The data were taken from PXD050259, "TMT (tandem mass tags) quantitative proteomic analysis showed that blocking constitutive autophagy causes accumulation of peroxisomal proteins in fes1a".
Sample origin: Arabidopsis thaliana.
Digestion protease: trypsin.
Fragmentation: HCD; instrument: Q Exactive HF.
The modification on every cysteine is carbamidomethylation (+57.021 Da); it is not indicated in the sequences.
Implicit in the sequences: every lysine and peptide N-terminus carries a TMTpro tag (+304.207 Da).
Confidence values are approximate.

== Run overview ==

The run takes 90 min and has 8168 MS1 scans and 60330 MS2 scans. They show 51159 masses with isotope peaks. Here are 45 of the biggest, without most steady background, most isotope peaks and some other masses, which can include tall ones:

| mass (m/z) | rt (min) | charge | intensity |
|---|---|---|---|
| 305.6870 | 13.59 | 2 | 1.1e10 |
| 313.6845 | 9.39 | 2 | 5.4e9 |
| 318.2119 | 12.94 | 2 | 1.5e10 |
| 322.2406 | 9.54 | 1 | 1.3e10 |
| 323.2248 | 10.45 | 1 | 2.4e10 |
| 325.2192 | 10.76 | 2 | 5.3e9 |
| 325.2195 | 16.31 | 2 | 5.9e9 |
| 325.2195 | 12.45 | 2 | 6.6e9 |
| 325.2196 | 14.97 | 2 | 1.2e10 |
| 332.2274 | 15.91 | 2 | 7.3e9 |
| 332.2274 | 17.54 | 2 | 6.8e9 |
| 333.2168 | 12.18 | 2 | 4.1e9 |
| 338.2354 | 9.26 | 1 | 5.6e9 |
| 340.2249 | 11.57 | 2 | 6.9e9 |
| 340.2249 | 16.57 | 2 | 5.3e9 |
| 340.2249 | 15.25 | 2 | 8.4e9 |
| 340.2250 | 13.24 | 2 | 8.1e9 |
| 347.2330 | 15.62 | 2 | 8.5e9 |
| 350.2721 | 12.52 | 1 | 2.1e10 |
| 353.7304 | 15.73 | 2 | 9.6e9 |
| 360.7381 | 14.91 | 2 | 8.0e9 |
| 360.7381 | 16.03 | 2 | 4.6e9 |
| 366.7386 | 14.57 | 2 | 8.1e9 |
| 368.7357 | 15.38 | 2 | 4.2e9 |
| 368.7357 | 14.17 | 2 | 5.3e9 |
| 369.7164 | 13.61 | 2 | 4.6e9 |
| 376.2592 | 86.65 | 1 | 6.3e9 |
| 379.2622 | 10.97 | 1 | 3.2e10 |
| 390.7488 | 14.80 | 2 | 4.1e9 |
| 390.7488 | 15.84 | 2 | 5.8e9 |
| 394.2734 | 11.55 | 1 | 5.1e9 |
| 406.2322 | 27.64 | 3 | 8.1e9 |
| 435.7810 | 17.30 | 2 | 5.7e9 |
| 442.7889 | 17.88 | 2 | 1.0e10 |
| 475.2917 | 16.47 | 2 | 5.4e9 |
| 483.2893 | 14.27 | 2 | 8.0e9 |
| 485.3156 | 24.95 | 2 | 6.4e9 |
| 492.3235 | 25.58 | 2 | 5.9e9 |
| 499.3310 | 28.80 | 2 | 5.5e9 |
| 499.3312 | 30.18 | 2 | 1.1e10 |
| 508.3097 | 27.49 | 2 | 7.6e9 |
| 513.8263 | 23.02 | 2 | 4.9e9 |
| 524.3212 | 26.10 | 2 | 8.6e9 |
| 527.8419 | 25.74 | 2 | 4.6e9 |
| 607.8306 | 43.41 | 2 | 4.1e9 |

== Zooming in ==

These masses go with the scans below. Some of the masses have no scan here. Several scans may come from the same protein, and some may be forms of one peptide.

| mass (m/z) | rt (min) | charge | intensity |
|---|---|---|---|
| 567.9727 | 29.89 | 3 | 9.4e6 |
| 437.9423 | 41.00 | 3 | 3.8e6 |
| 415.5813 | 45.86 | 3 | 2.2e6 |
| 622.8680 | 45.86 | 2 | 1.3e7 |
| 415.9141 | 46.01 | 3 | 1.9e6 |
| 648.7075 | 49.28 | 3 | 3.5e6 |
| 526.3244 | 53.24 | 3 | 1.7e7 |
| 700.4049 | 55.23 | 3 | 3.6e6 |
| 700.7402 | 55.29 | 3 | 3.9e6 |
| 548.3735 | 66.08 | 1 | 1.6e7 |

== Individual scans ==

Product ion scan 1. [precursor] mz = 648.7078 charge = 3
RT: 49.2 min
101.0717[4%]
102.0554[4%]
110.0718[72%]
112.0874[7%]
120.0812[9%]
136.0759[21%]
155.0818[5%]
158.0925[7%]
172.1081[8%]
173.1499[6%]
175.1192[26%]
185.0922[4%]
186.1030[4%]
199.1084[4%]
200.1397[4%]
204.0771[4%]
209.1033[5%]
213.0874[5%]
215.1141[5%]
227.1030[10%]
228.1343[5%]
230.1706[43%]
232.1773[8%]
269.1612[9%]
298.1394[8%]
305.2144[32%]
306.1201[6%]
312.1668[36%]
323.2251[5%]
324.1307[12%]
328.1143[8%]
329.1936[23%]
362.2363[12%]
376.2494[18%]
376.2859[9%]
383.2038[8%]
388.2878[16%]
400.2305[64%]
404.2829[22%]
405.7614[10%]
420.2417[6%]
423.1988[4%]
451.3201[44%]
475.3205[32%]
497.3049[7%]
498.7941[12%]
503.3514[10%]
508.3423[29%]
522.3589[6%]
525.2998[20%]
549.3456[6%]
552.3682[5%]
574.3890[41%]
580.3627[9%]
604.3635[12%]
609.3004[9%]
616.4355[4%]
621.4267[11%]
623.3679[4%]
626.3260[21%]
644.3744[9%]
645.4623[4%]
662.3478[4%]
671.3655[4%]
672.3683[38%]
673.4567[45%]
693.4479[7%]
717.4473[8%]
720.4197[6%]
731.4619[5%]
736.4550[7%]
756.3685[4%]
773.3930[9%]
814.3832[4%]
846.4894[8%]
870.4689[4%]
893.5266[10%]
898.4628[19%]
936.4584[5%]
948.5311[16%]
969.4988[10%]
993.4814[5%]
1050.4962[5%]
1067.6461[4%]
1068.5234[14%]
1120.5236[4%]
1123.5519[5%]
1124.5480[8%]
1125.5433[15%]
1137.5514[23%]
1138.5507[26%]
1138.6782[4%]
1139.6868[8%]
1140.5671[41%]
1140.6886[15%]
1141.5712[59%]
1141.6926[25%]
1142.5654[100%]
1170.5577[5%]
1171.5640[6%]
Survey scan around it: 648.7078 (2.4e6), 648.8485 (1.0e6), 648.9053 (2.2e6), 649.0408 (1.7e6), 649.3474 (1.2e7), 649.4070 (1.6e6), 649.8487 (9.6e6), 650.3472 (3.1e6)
Interpreted peaks:
451.3201 → y1+
508.3423 → y2+
621.4267 → y3+
736.4550 → y4+
948.5311 → y6+
376.2494 → b1+
475.3205 → b2+
574.3890 → b3+
673.4567 → b4+
405.7614 → b5++
498.7941 → b7++
662.3478 → b10++
645.4623 → a4+
324.1307 → int(HAD)
328.1143 → int(DPD)
423.1988 → int(VHAD)
110.0718 → imm H
305.2144 → whole tag
Peptide matches:
1. AVVVHADPDDLGK 99%
From: Superoxide dismutase [Cu-Zn] 1 (CSD1, P24704) (or a close relative)
Another precursor seems to contribute: GYFPEAPGR/2 at m/z 649.35, with y1+ 175.1192, y3+ 329.1936, y4+ 400.2305, b2+ 525.2998, y6+ 626.3260, b3+ 672.3683, y7+ 773.3930, b5+ 898.4628, y8+ 936.4584, b6+ 969.4988

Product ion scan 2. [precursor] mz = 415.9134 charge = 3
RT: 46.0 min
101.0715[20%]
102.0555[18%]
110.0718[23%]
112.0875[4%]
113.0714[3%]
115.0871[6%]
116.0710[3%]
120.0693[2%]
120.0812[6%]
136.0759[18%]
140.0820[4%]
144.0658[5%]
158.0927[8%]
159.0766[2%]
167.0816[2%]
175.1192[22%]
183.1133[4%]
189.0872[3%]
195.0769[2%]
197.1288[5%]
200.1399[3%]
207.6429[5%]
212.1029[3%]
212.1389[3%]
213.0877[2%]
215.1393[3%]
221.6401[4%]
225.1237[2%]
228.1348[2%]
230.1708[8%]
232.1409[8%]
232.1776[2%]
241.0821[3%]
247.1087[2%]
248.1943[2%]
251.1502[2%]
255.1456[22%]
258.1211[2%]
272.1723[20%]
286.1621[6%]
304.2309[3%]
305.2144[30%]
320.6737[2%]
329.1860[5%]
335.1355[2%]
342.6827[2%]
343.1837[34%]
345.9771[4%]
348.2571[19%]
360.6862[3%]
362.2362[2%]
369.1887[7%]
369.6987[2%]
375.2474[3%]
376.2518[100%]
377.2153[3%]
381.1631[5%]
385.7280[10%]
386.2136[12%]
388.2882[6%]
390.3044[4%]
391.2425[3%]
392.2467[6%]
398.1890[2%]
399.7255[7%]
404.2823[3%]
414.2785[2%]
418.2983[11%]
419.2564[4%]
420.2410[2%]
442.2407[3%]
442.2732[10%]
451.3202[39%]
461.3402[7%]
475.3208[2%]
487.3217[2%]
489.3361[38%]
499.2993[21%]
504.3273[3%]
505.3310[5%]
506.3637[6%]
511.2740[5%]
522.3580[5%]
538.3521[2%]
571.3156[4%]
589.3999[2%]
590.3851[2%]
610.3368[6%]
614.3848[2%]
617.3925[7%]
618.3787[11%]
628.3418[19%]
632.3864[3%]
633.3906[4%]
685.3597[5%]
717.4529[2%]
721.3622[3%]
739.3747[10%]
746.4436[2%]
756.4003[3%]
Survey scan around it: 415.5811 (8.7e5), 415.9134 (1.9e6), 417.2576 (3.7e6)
Interpreted peaks:
175.1192 → y1+
272.1723 → y2+
386.2136 → y3+
499.2993 → y4+
628.3418 → y5+
756.4003 → y6+
376.2518 → b1+
489.3361 → b2+
617.3925 → b3+
746.4436 → b4+
158.0927 → y1-NH3+
255.1456 → y2-NH3+
369.1887 → y3-NH3+
610.3368 → y5-H2O+
739.3747 → y6-NH3+
369.6987 → y6-H2O++
348.2571 → a1+
461.3402 → a2+
589.3999 → a3+
200.1399 → int(LN-CO)
212.1029 → int(NP)
228.1348 → int(LN)
101.0715 → imm Q
102.0555 → imm E
112.0875 → imm R-NH3
305.2144 → whole tag
Peptide matches:
1. ALQELNPR with an M+1 precursor 99%
From: Long chain acyl-CoA synthetase 1 (LACS1, O22898)

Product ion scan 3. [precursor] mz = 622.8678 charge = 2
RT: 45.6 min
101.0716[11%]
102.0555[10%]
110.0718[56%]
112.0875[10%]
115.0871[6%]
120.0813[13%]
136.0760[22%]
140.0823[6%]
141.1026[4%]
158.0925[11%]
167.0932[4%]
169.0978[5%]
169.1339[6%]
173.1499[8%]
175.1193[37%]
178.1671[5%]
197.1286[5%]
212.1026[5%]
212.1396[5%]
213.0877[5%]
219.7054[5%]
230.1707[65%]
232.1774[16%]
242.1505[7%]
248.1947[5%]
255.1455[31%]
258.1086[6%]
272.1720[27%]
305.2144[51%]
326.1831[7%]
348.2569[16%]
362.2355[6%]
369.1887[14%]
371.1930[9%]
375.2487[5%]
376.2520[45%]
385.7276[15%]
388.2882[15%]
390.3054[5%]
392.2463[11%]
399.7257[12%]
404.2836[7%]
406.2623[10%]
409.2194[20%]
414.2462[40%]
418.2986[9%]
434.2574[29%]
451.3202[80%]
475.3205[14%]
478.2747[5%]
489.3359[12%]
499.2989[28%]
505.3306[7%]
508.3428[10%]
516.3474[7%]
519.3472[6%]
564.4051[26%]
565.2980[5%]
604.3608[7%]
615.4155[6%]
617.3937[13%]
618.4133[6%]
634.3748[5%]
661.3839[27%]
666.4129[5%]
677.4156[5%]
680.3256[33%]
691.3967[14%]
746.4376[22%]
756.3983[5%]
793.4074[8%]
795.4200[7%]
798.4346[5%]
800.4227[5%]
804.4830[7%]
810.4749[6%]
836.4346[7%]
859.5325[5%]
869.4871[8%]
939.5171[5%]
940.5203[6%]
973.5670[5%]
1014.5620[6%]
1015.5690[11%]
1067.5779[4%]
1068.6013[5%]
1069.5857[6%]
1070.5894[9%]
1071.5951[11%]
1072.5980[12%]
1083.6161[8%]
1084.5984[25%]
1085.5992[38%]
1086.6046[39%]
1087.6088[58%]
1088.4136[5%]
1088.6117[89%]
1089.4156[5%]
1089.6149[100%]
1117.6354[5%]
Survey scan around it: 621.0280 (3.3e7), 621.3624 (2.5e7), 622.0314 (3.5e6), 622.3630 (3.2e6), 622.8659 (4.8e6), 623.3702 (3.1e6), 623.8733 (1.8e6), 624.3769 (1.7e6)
Interpreted peaks:
175.1193 → y1+
272.1720 → y2+
499.2989 → y4+
756.3983 → y6+
869.4871 → y7+
376.2520 → b1+
489.3359 → b2+
617.3937 → b3+
746.4376 → b4+
973.5670 → b6+
158.0925 → y1-NH3+
255.1455 → y2-NH3+
369.1887 → y3-NH3+
348.2569 → a1+
101.0716 → imm Q
102.0555 → imm E
112.0875 → imm R-NH3
305.2144 → whole tag
Peptide matches:
1. ALQELNPR 99%
From: Long chain acyl-CoA synthetase 1 (LACS1, O22898)

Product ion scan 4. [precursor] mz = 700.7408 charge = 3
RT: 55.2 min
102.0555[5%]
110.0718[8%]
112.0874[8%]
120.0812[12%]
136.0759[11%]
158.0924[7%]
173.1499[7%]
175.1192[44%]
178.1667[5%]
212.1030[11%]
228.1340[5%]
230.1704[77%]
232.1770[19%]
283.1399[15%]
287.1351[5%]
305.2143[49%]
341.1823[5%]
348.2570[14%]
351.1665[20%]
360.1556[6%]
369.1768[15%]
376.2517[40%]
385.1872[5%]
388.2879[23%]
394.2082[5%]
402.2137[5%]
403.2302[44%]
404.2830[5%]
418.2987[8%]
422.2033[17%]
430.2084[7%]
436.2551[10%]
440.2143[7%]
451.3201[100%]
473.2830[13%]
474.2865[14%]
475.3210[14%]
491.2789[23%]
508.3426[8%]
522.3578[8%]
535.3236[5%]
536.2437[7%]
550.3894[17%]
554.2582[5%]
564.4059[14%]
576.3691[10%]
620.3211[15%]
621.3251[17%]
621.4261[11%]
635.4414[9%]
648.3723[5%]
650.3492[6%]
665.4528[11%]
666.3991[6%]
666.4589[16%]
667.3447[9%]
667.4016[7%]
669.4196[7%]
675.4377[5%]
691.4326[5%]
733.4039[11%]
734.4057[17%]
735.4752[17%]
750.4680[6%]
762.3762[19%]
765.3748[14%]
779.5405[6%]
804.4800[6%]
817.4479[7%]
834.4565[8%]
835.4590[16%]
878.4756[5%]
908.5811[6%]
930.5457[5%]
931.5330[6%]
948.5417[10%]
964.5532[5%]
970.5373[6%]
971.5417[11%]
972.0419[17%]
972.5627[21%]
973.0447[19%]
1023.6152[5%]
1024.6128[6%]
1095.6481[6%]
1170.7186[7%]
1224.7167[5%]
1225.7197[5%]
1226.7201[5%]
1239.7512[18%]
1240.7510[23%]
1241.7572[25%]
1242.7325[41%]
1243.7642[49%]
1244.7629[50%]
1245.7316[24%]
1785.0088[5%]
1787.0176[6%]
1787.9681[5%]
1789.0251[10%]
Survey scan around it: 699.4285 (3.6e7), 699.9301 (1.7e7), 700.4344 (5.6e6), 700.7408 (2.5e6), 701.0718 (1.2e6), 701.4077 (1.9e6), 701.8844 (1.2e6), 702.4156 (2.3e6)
Interpreted peaks:
175.1192 → y1+
403.2302 → y3+
762.3762 → y6+
648.3723 → y8++
376.2517 → b1+
475.3210 → b2+
576.3691 → b3+
675.4377 → b4+
804.4800 → b5+
669.4196 → b7++
158.0924 → y1-NH3+
287.1351 → y2-NH3+
348.2570 → a1+
102.0555 → imm E
112.0874 → imm R-NH3
120.0812 → imm F
305.2143 → whole tag
Peptide matches:
1. AVTVETKPFDVER with an M+1 precursor 99%
From: Long chain acyl-CoA synthetase 1 (LACS1, O22898)

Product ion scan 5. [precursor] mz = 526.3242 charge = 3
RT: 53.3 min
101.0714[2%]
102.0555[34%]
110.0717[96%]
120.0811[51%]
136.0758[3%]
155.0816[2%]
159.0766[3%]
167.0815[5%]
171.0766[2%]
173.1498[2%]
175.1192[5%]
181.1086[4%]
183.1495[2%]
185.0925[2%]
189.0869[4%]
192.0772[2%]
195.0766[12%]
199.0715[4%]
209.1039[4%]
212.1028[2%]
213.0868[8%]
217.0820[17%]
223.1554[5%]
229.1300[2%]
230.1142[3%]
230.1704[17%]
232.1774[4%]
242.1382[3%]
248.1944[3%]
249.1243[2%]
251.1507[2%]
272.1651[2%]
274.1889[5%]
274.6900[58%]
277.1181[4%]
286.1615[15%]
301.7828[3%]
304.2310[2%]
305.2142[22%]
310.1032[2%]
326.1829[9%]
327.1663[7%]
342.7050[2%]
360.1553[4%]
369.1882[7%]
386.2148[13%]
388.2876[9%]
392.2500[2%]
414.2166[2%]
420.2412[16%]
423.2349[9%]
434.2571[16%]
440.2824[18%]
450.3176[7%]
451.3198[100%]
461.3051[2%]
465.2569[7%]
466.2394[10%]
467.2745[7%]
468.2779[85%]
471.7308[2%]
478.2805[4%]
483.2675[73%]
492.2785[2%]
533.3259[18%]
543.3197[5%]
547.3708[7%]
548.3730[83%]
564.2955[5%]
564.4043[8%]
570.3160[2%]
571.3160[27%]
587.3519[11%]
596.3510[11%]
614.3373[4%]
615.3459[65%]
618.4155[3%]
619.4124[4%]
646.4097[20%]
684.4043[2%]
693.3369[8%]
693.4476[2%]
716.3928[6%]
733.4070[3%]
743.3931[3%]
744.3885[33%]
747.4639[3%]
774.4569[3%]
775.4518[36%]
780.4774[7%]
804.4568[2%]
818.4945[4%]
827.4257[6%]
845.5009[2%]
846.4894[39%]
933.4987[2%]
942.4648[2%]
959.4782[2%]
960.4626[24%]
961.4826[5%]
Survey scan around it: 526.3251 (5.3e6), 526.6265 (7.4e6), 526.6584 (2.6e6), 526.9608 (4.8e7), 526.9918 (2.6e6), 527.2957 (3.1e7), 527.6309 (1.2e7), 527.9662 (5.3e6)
Interpreted peaks:
451.3198 → y1+
564.4043 → y2+
693.4476 → y3+
780.4774 → y4+
434.2571 → b1+
571.3160 → b2+
286.1615 → b2++
684.4043 → b3+
342.7050 → b3++
274.1889 → y2-NH3++
543.3197 → a2+
102.0555 → imm E
110.0717 → imm H
305.2142 → whole tag
Peptide matches:
1. EHIISELK 99%
From: Long chain acyl-CoA synthetase 1 (LACS1, O22898)
Another precursor seems to contribute: DLLEAHIPPGGR/3 at m/z 526.97, with y1+ 175.1192, y4+ 386.2148, y5+ 483.2675, b2+ 533.3259, y6+ 596.3510, b3+ 646.4097, y7+ 733.4070, b4+ 775.4518, b5+ 846.4894

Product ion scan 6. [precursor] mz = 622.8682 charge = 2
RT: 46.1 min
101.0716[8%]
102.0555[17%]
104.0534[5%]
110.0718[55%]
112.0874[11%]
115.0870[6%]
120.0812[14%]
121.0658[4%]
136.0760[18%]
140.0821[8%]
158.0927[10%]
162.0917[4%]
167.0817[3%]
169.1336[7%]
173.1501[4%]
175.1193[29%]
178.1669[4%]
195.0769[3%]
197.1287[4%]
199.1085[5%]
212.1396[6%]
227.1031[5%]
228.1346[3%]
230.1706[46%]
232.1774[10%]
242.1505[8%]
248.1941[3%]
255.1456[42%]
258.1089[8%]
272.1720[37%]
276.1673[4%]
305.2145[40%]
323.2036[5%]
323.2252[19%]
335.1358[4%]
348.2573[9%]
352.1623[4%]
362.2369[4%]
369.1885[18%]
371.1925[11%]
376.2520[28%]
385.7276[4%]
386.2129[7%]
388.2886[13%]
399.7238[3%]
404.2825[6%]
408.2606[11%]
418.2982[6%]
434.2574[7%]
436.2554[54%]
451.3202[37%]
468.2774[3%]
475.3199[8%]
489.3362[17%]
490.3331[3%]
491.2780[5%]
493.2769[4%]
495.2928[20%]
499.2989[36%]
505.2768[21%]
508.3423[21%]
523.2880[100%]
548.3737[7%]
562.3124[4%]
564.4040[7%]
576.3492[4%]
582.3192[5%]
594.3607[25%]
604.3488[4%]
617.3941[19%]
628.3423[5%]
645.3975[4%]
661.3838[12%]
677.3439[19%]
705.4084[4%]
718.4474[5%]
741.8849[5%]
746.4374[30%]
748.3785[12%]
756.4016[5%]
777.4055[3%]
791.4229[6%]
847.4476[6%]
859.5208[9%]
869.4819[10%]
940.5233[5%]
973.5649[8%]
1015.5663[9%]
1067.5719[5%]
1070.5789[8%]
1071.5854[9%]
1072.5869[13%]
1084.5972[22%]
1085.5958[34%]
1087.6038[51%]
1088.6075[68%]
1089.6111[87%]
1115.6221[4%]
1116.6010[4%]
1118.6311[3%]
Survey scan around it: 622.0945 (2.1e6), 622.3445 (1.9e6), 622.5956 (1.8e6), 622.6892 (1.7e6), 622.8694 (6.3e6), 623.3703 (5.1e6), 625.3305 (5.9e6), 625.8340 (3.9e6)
Same precursor as scan 3. Recurring here: that scan's b3+, b4+, b6+, y1+, y2+, y4+, y6+ and y7+.
Interpreted peaks:
175.1193 → y1+
272.1720 → y2+
386.2129 → y3+
499.2989 → y4+
628.3423 → y5+
756.4016 → y6+
869.4819 → y7+
376.2520 → b1+
489.3362 → b2+
617.3941 → b3+
746.4374 → b4+
859.5208 → b5+
973.5649 → b6+
158.0927 → y1-NH3+
255.1456 → y2-NH3+
369.1885 → y3-NH3+
348.2573 → a1+
718.4474 → a4+
371.1925 → int(LQE)
101.0716 → imm Q
102.0555 → imm E
112.0874 → imm R-NH3
305.2145 → whole tag
Peptide matches:
1. ALQELNPR 99%
From: Long chain acyl-CoA synthetase 1 (LACS1, O22898)

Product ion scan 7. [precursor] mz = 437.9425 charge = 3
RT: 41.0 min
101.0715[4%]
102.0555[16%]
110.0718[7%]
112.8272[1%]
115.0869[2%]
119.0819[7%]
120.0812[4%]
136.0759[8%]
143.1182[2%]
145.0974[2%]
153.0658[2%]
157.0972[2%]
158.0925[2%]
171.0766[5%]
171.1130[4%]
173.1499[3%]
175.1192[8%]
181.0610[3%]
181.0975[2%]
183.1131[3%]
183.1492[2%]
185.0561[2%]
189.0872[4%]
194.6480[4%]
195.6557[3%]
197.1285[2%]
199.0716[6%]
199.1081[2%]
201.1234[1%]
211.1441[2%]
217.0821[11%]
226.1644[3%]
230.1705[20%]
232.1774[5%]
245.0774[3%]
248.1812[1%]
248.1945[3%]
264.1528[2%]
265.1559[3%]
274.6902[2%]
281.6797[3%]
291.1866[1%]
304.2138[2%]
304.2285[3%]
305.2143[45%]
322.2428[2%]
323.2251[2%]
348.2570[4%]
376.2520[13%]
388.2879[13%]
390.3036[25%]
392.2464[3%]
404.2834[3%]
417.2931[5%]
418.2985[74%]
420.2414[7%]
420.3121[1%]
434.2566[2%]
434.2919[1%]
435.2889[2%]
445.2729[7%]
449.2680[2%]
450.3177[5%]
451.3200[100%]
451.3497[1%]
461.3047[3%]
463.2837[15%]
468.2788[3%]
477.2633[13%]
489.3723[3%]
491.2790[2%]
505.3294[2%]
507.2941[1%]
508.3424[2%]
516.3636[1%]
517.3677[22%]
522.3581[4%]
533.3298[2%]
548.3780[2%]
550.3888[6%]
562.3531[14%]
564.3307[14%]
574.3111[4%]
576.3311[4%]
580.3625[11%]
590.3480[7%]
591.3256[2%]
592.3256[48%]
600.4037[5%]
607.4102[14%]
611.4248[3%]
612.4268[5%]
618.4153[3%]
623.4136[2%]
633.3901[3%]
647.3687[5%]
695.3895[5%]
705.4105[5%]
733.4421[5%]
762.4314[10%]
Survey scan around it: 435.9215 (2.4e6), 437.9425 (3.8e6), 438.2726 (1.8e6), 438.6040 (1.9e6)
Interpreted peaks:
451.3200 → y1+
226.1644 → y1++
550.3888 → y2+
607.4102 → y3+
376.2520 → b1+
463.2837 → b2+
592.3256 → b3+
705.4105 → b4+
762.4314 → b5+
434.2919 → y1-NH3+
445.2729 → b2-H2O+
574.3111 → b3-H2O+
348.2570 → a1+
435.2889 → a2+
564.3307 → a3+
102.0555 → imm E
305.2143 → whole tag
Peptide matches:
1. ASEIGVK 85%
From: Long chain acyl-CoA synthetase 1 (LACS1, O22898)

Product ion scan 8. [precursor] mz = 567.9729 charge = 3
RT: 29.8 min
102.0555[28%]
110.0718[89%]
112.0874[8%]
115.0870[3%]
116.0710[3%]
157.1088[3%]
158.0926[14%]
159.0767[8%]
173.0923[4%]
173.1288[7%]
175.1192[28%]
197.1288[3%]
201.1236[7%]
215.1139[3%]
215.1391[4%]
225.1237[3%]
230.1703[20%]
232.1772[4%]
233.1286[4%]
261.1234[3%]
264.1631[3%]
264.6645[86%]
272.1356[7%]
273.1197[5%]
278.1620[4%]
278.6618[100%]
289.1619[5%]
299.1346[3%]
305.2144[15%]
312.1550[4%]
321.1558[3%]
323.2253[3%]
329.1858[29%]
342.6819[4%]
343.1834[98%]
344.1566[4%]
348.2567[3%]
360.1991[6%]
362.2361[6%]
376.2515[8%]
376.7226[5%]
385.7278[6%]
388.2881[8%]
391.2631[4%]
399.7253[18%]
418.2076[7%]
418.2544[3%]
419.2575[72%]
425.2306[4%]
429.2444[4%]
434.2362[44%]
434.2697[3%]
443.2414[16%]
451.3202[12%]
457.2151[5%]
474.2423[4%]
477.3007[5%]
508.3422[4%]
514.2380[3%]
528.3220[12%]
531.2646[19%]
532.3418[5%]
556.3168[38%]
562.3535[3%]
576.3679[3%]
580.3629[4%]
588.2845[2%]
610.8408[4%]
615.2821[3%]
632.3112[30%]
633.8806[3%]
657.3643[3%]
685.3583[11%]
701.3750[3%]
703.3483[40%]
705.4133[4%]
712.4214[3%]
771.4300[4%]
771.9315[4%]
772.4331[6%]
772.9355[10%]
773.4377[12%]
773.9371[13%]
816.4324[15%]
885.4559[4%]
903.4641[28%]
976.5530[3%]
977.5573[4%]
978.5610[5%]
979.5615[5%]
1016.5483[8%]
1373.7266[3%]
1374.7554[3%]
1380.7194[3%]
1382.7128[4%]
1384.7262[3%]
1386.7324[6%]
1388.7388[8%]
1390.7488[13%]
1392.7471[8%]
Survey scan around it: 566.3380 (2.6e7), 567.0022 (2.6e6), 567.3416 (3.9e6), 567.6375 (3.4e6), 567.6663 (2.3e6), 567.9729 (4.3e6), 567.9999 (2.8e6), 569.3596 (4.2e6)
Interpreted peaks:
175.1192 → y1+
289.1619 → y3+
360.1991 → y4+
474.2423 → y5+
531.2646 → y6+
632.3112 → y7+
703.3483 → y8+
816.4324 → y9+
903.4641 → y10+
1016.5483 → y11+
362.2361 → b1+
419.2575 → b2+
556.3168 → b3+
278.6618 → b3++
685.3583 → b4+
343.1834 → b4++
399.7253 → b5++
443.2414 → b6++
157.1088 → y1-H2O+
158.0926 → y1-NH3+
215.1139 → y2-NH3+
272.1356 → y3-NH3+
457.2151 → y5-NH3+
514.2380 → y6-NH3+
615.2821 → y7-NH3+
885.4559 → y10-H2O+
434.2362 → b6-H2O++
391.2631 → a2+
528.3220 → a3+
657.3643 → a4+
159.0767 → int(TG)
173.0923 → int(AT)
173.1288 → int(LS-CO)
201.1236 → int(LS)
273.1197 → int(TGN)
344.1566 → int(ATGN)
102.0555 → imm E
110.0718 → imm H
112.0874 → imm R-NH3
305.2144 → whole tag
Peptide matches:
1. GGHELSLATGNAGGR with an M+1 precursor 99%
From: Superoxide dismutase [Cu-Zn] 1 (CSD1, P24704)

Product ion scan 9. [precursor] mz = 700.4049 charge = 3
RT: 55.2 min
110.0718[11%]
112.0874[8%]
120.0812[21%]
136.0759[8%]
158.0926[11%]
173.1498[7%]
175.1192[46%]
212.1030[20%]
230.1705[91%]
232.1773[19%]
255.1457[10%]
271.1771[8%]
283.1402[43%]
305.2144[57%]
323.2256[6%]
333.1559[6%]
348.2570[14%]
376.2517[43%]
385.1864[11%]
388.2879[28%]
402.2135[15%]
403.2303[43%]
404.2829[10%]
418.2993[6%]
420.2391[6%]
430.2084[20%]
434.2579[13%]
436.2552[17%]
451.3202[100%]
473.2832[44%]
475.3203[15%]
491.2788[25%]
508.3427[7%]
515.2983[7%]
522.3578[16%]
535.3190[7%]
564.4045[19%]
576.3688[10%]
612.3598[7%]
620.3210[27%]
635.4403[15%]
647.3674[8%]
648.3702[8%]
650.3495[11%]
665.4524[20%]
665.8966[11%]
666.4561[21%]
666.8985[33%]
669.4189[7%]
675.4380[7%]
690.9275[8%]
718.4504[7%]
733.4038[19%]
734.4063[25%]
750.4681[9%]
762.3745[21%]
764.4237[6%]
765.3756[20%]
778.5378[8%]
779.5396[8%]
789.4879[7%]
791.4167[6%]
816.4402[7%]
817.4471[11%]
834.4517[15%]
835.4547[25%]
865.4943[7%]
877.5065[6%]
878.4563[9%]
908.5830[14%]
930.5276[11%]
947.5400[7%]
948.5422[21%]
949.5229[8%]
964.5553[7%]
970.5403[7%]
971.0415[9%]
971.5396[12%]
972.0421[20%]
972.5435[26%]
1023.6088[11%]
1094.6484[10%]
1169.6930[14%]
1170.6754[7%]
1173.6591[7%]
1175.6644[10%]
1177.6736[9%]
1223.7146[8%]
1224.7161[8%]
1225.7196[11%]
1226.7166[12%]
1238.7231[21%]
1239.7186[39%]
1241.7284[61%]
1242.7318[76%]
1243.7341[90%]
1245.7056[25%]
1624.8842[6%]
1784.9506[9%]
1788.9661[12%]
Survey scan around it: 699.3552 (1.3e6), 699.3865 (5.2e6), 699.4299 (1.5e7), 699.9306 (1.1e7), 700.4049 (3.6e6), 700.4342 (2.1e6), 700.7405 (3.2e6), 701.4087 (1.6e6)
Interpreted peaks:
175.1192 → y1+
403.2303 → y3+
762.3745 → y6+
648.3702 → y8++
1624.8842 → y11+
376.2517 → b1+
475.3203 → b2+
576.3688 → b3+
675.4380 → b4+
669.4189 → b7++
158.0926 → y1-NH3+
348.2570 → a1+
112.0874 → imm R-NH3
120.0812 → imm F
305.2144 → whole tag
Peptide matches:
1. AVTVETKPFDVER 90%
From: Long chain acyl-CoA synthetase 1 (LACS1, O22898)
Another precursor seems to contribute: ADELTLK/2 at m/z 699.43, with y1+ 451.3202, b2+ 491.2788, y2+ 564.4045, b3+ 620.3210, y3+ 665.4524, b4+ 733.4038, y4+ 778.5378, b5+ 834.4517, b6+ 947.5400

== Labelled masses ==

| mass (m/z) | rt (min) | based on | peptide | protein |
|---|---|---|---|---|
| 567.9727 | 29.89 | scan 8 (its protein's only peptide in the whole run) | GGHELSLATGNAGGR with an M+1 precursor | CSD1 (rests on one peptide) |
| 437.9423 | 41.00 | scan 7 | ASEIGVK | LACS1 |
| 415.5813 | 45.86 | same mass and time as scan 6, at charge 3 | ALQELNPR | LACS1 |
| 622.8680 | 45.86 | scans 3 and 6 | ALQELNPR | LACS1 |
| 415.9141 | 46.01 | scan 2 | ALQELNPR with an M+1 precursor | LACS1 |
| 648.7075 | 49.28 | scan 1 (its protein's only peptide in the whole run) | AVVVHADPDDLGK | CSD1 (or a close relative) (rests on one peptide) |
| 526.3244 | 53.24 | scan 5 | EHIISELK | LACS1 |
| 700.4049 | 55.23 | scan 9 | AVTVETKPFDVER | LACS1 |
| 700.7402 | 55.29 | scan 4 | AVTVETKPFDVER with an M+1 precursor | LACS1 |
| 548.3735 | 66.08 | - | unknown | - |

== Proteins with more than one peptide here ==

- Scans 1 and 8: 2 peptides of Superoxide dismutase [Cu-Zn] 1 (CSD1, P24704). These scans cover residues 115-142 of its 152 residues. 1 of the peptides could also come from a close relative.
- Scans 2, 3, 4, 5, 6, 7 and 9: 4 peptides of Long chain acyl-CoA synthetase 1 (LACS1, O22898). These scans cover residues 190-196, 333-340, 591-598 and 614-626 of its 660 residues.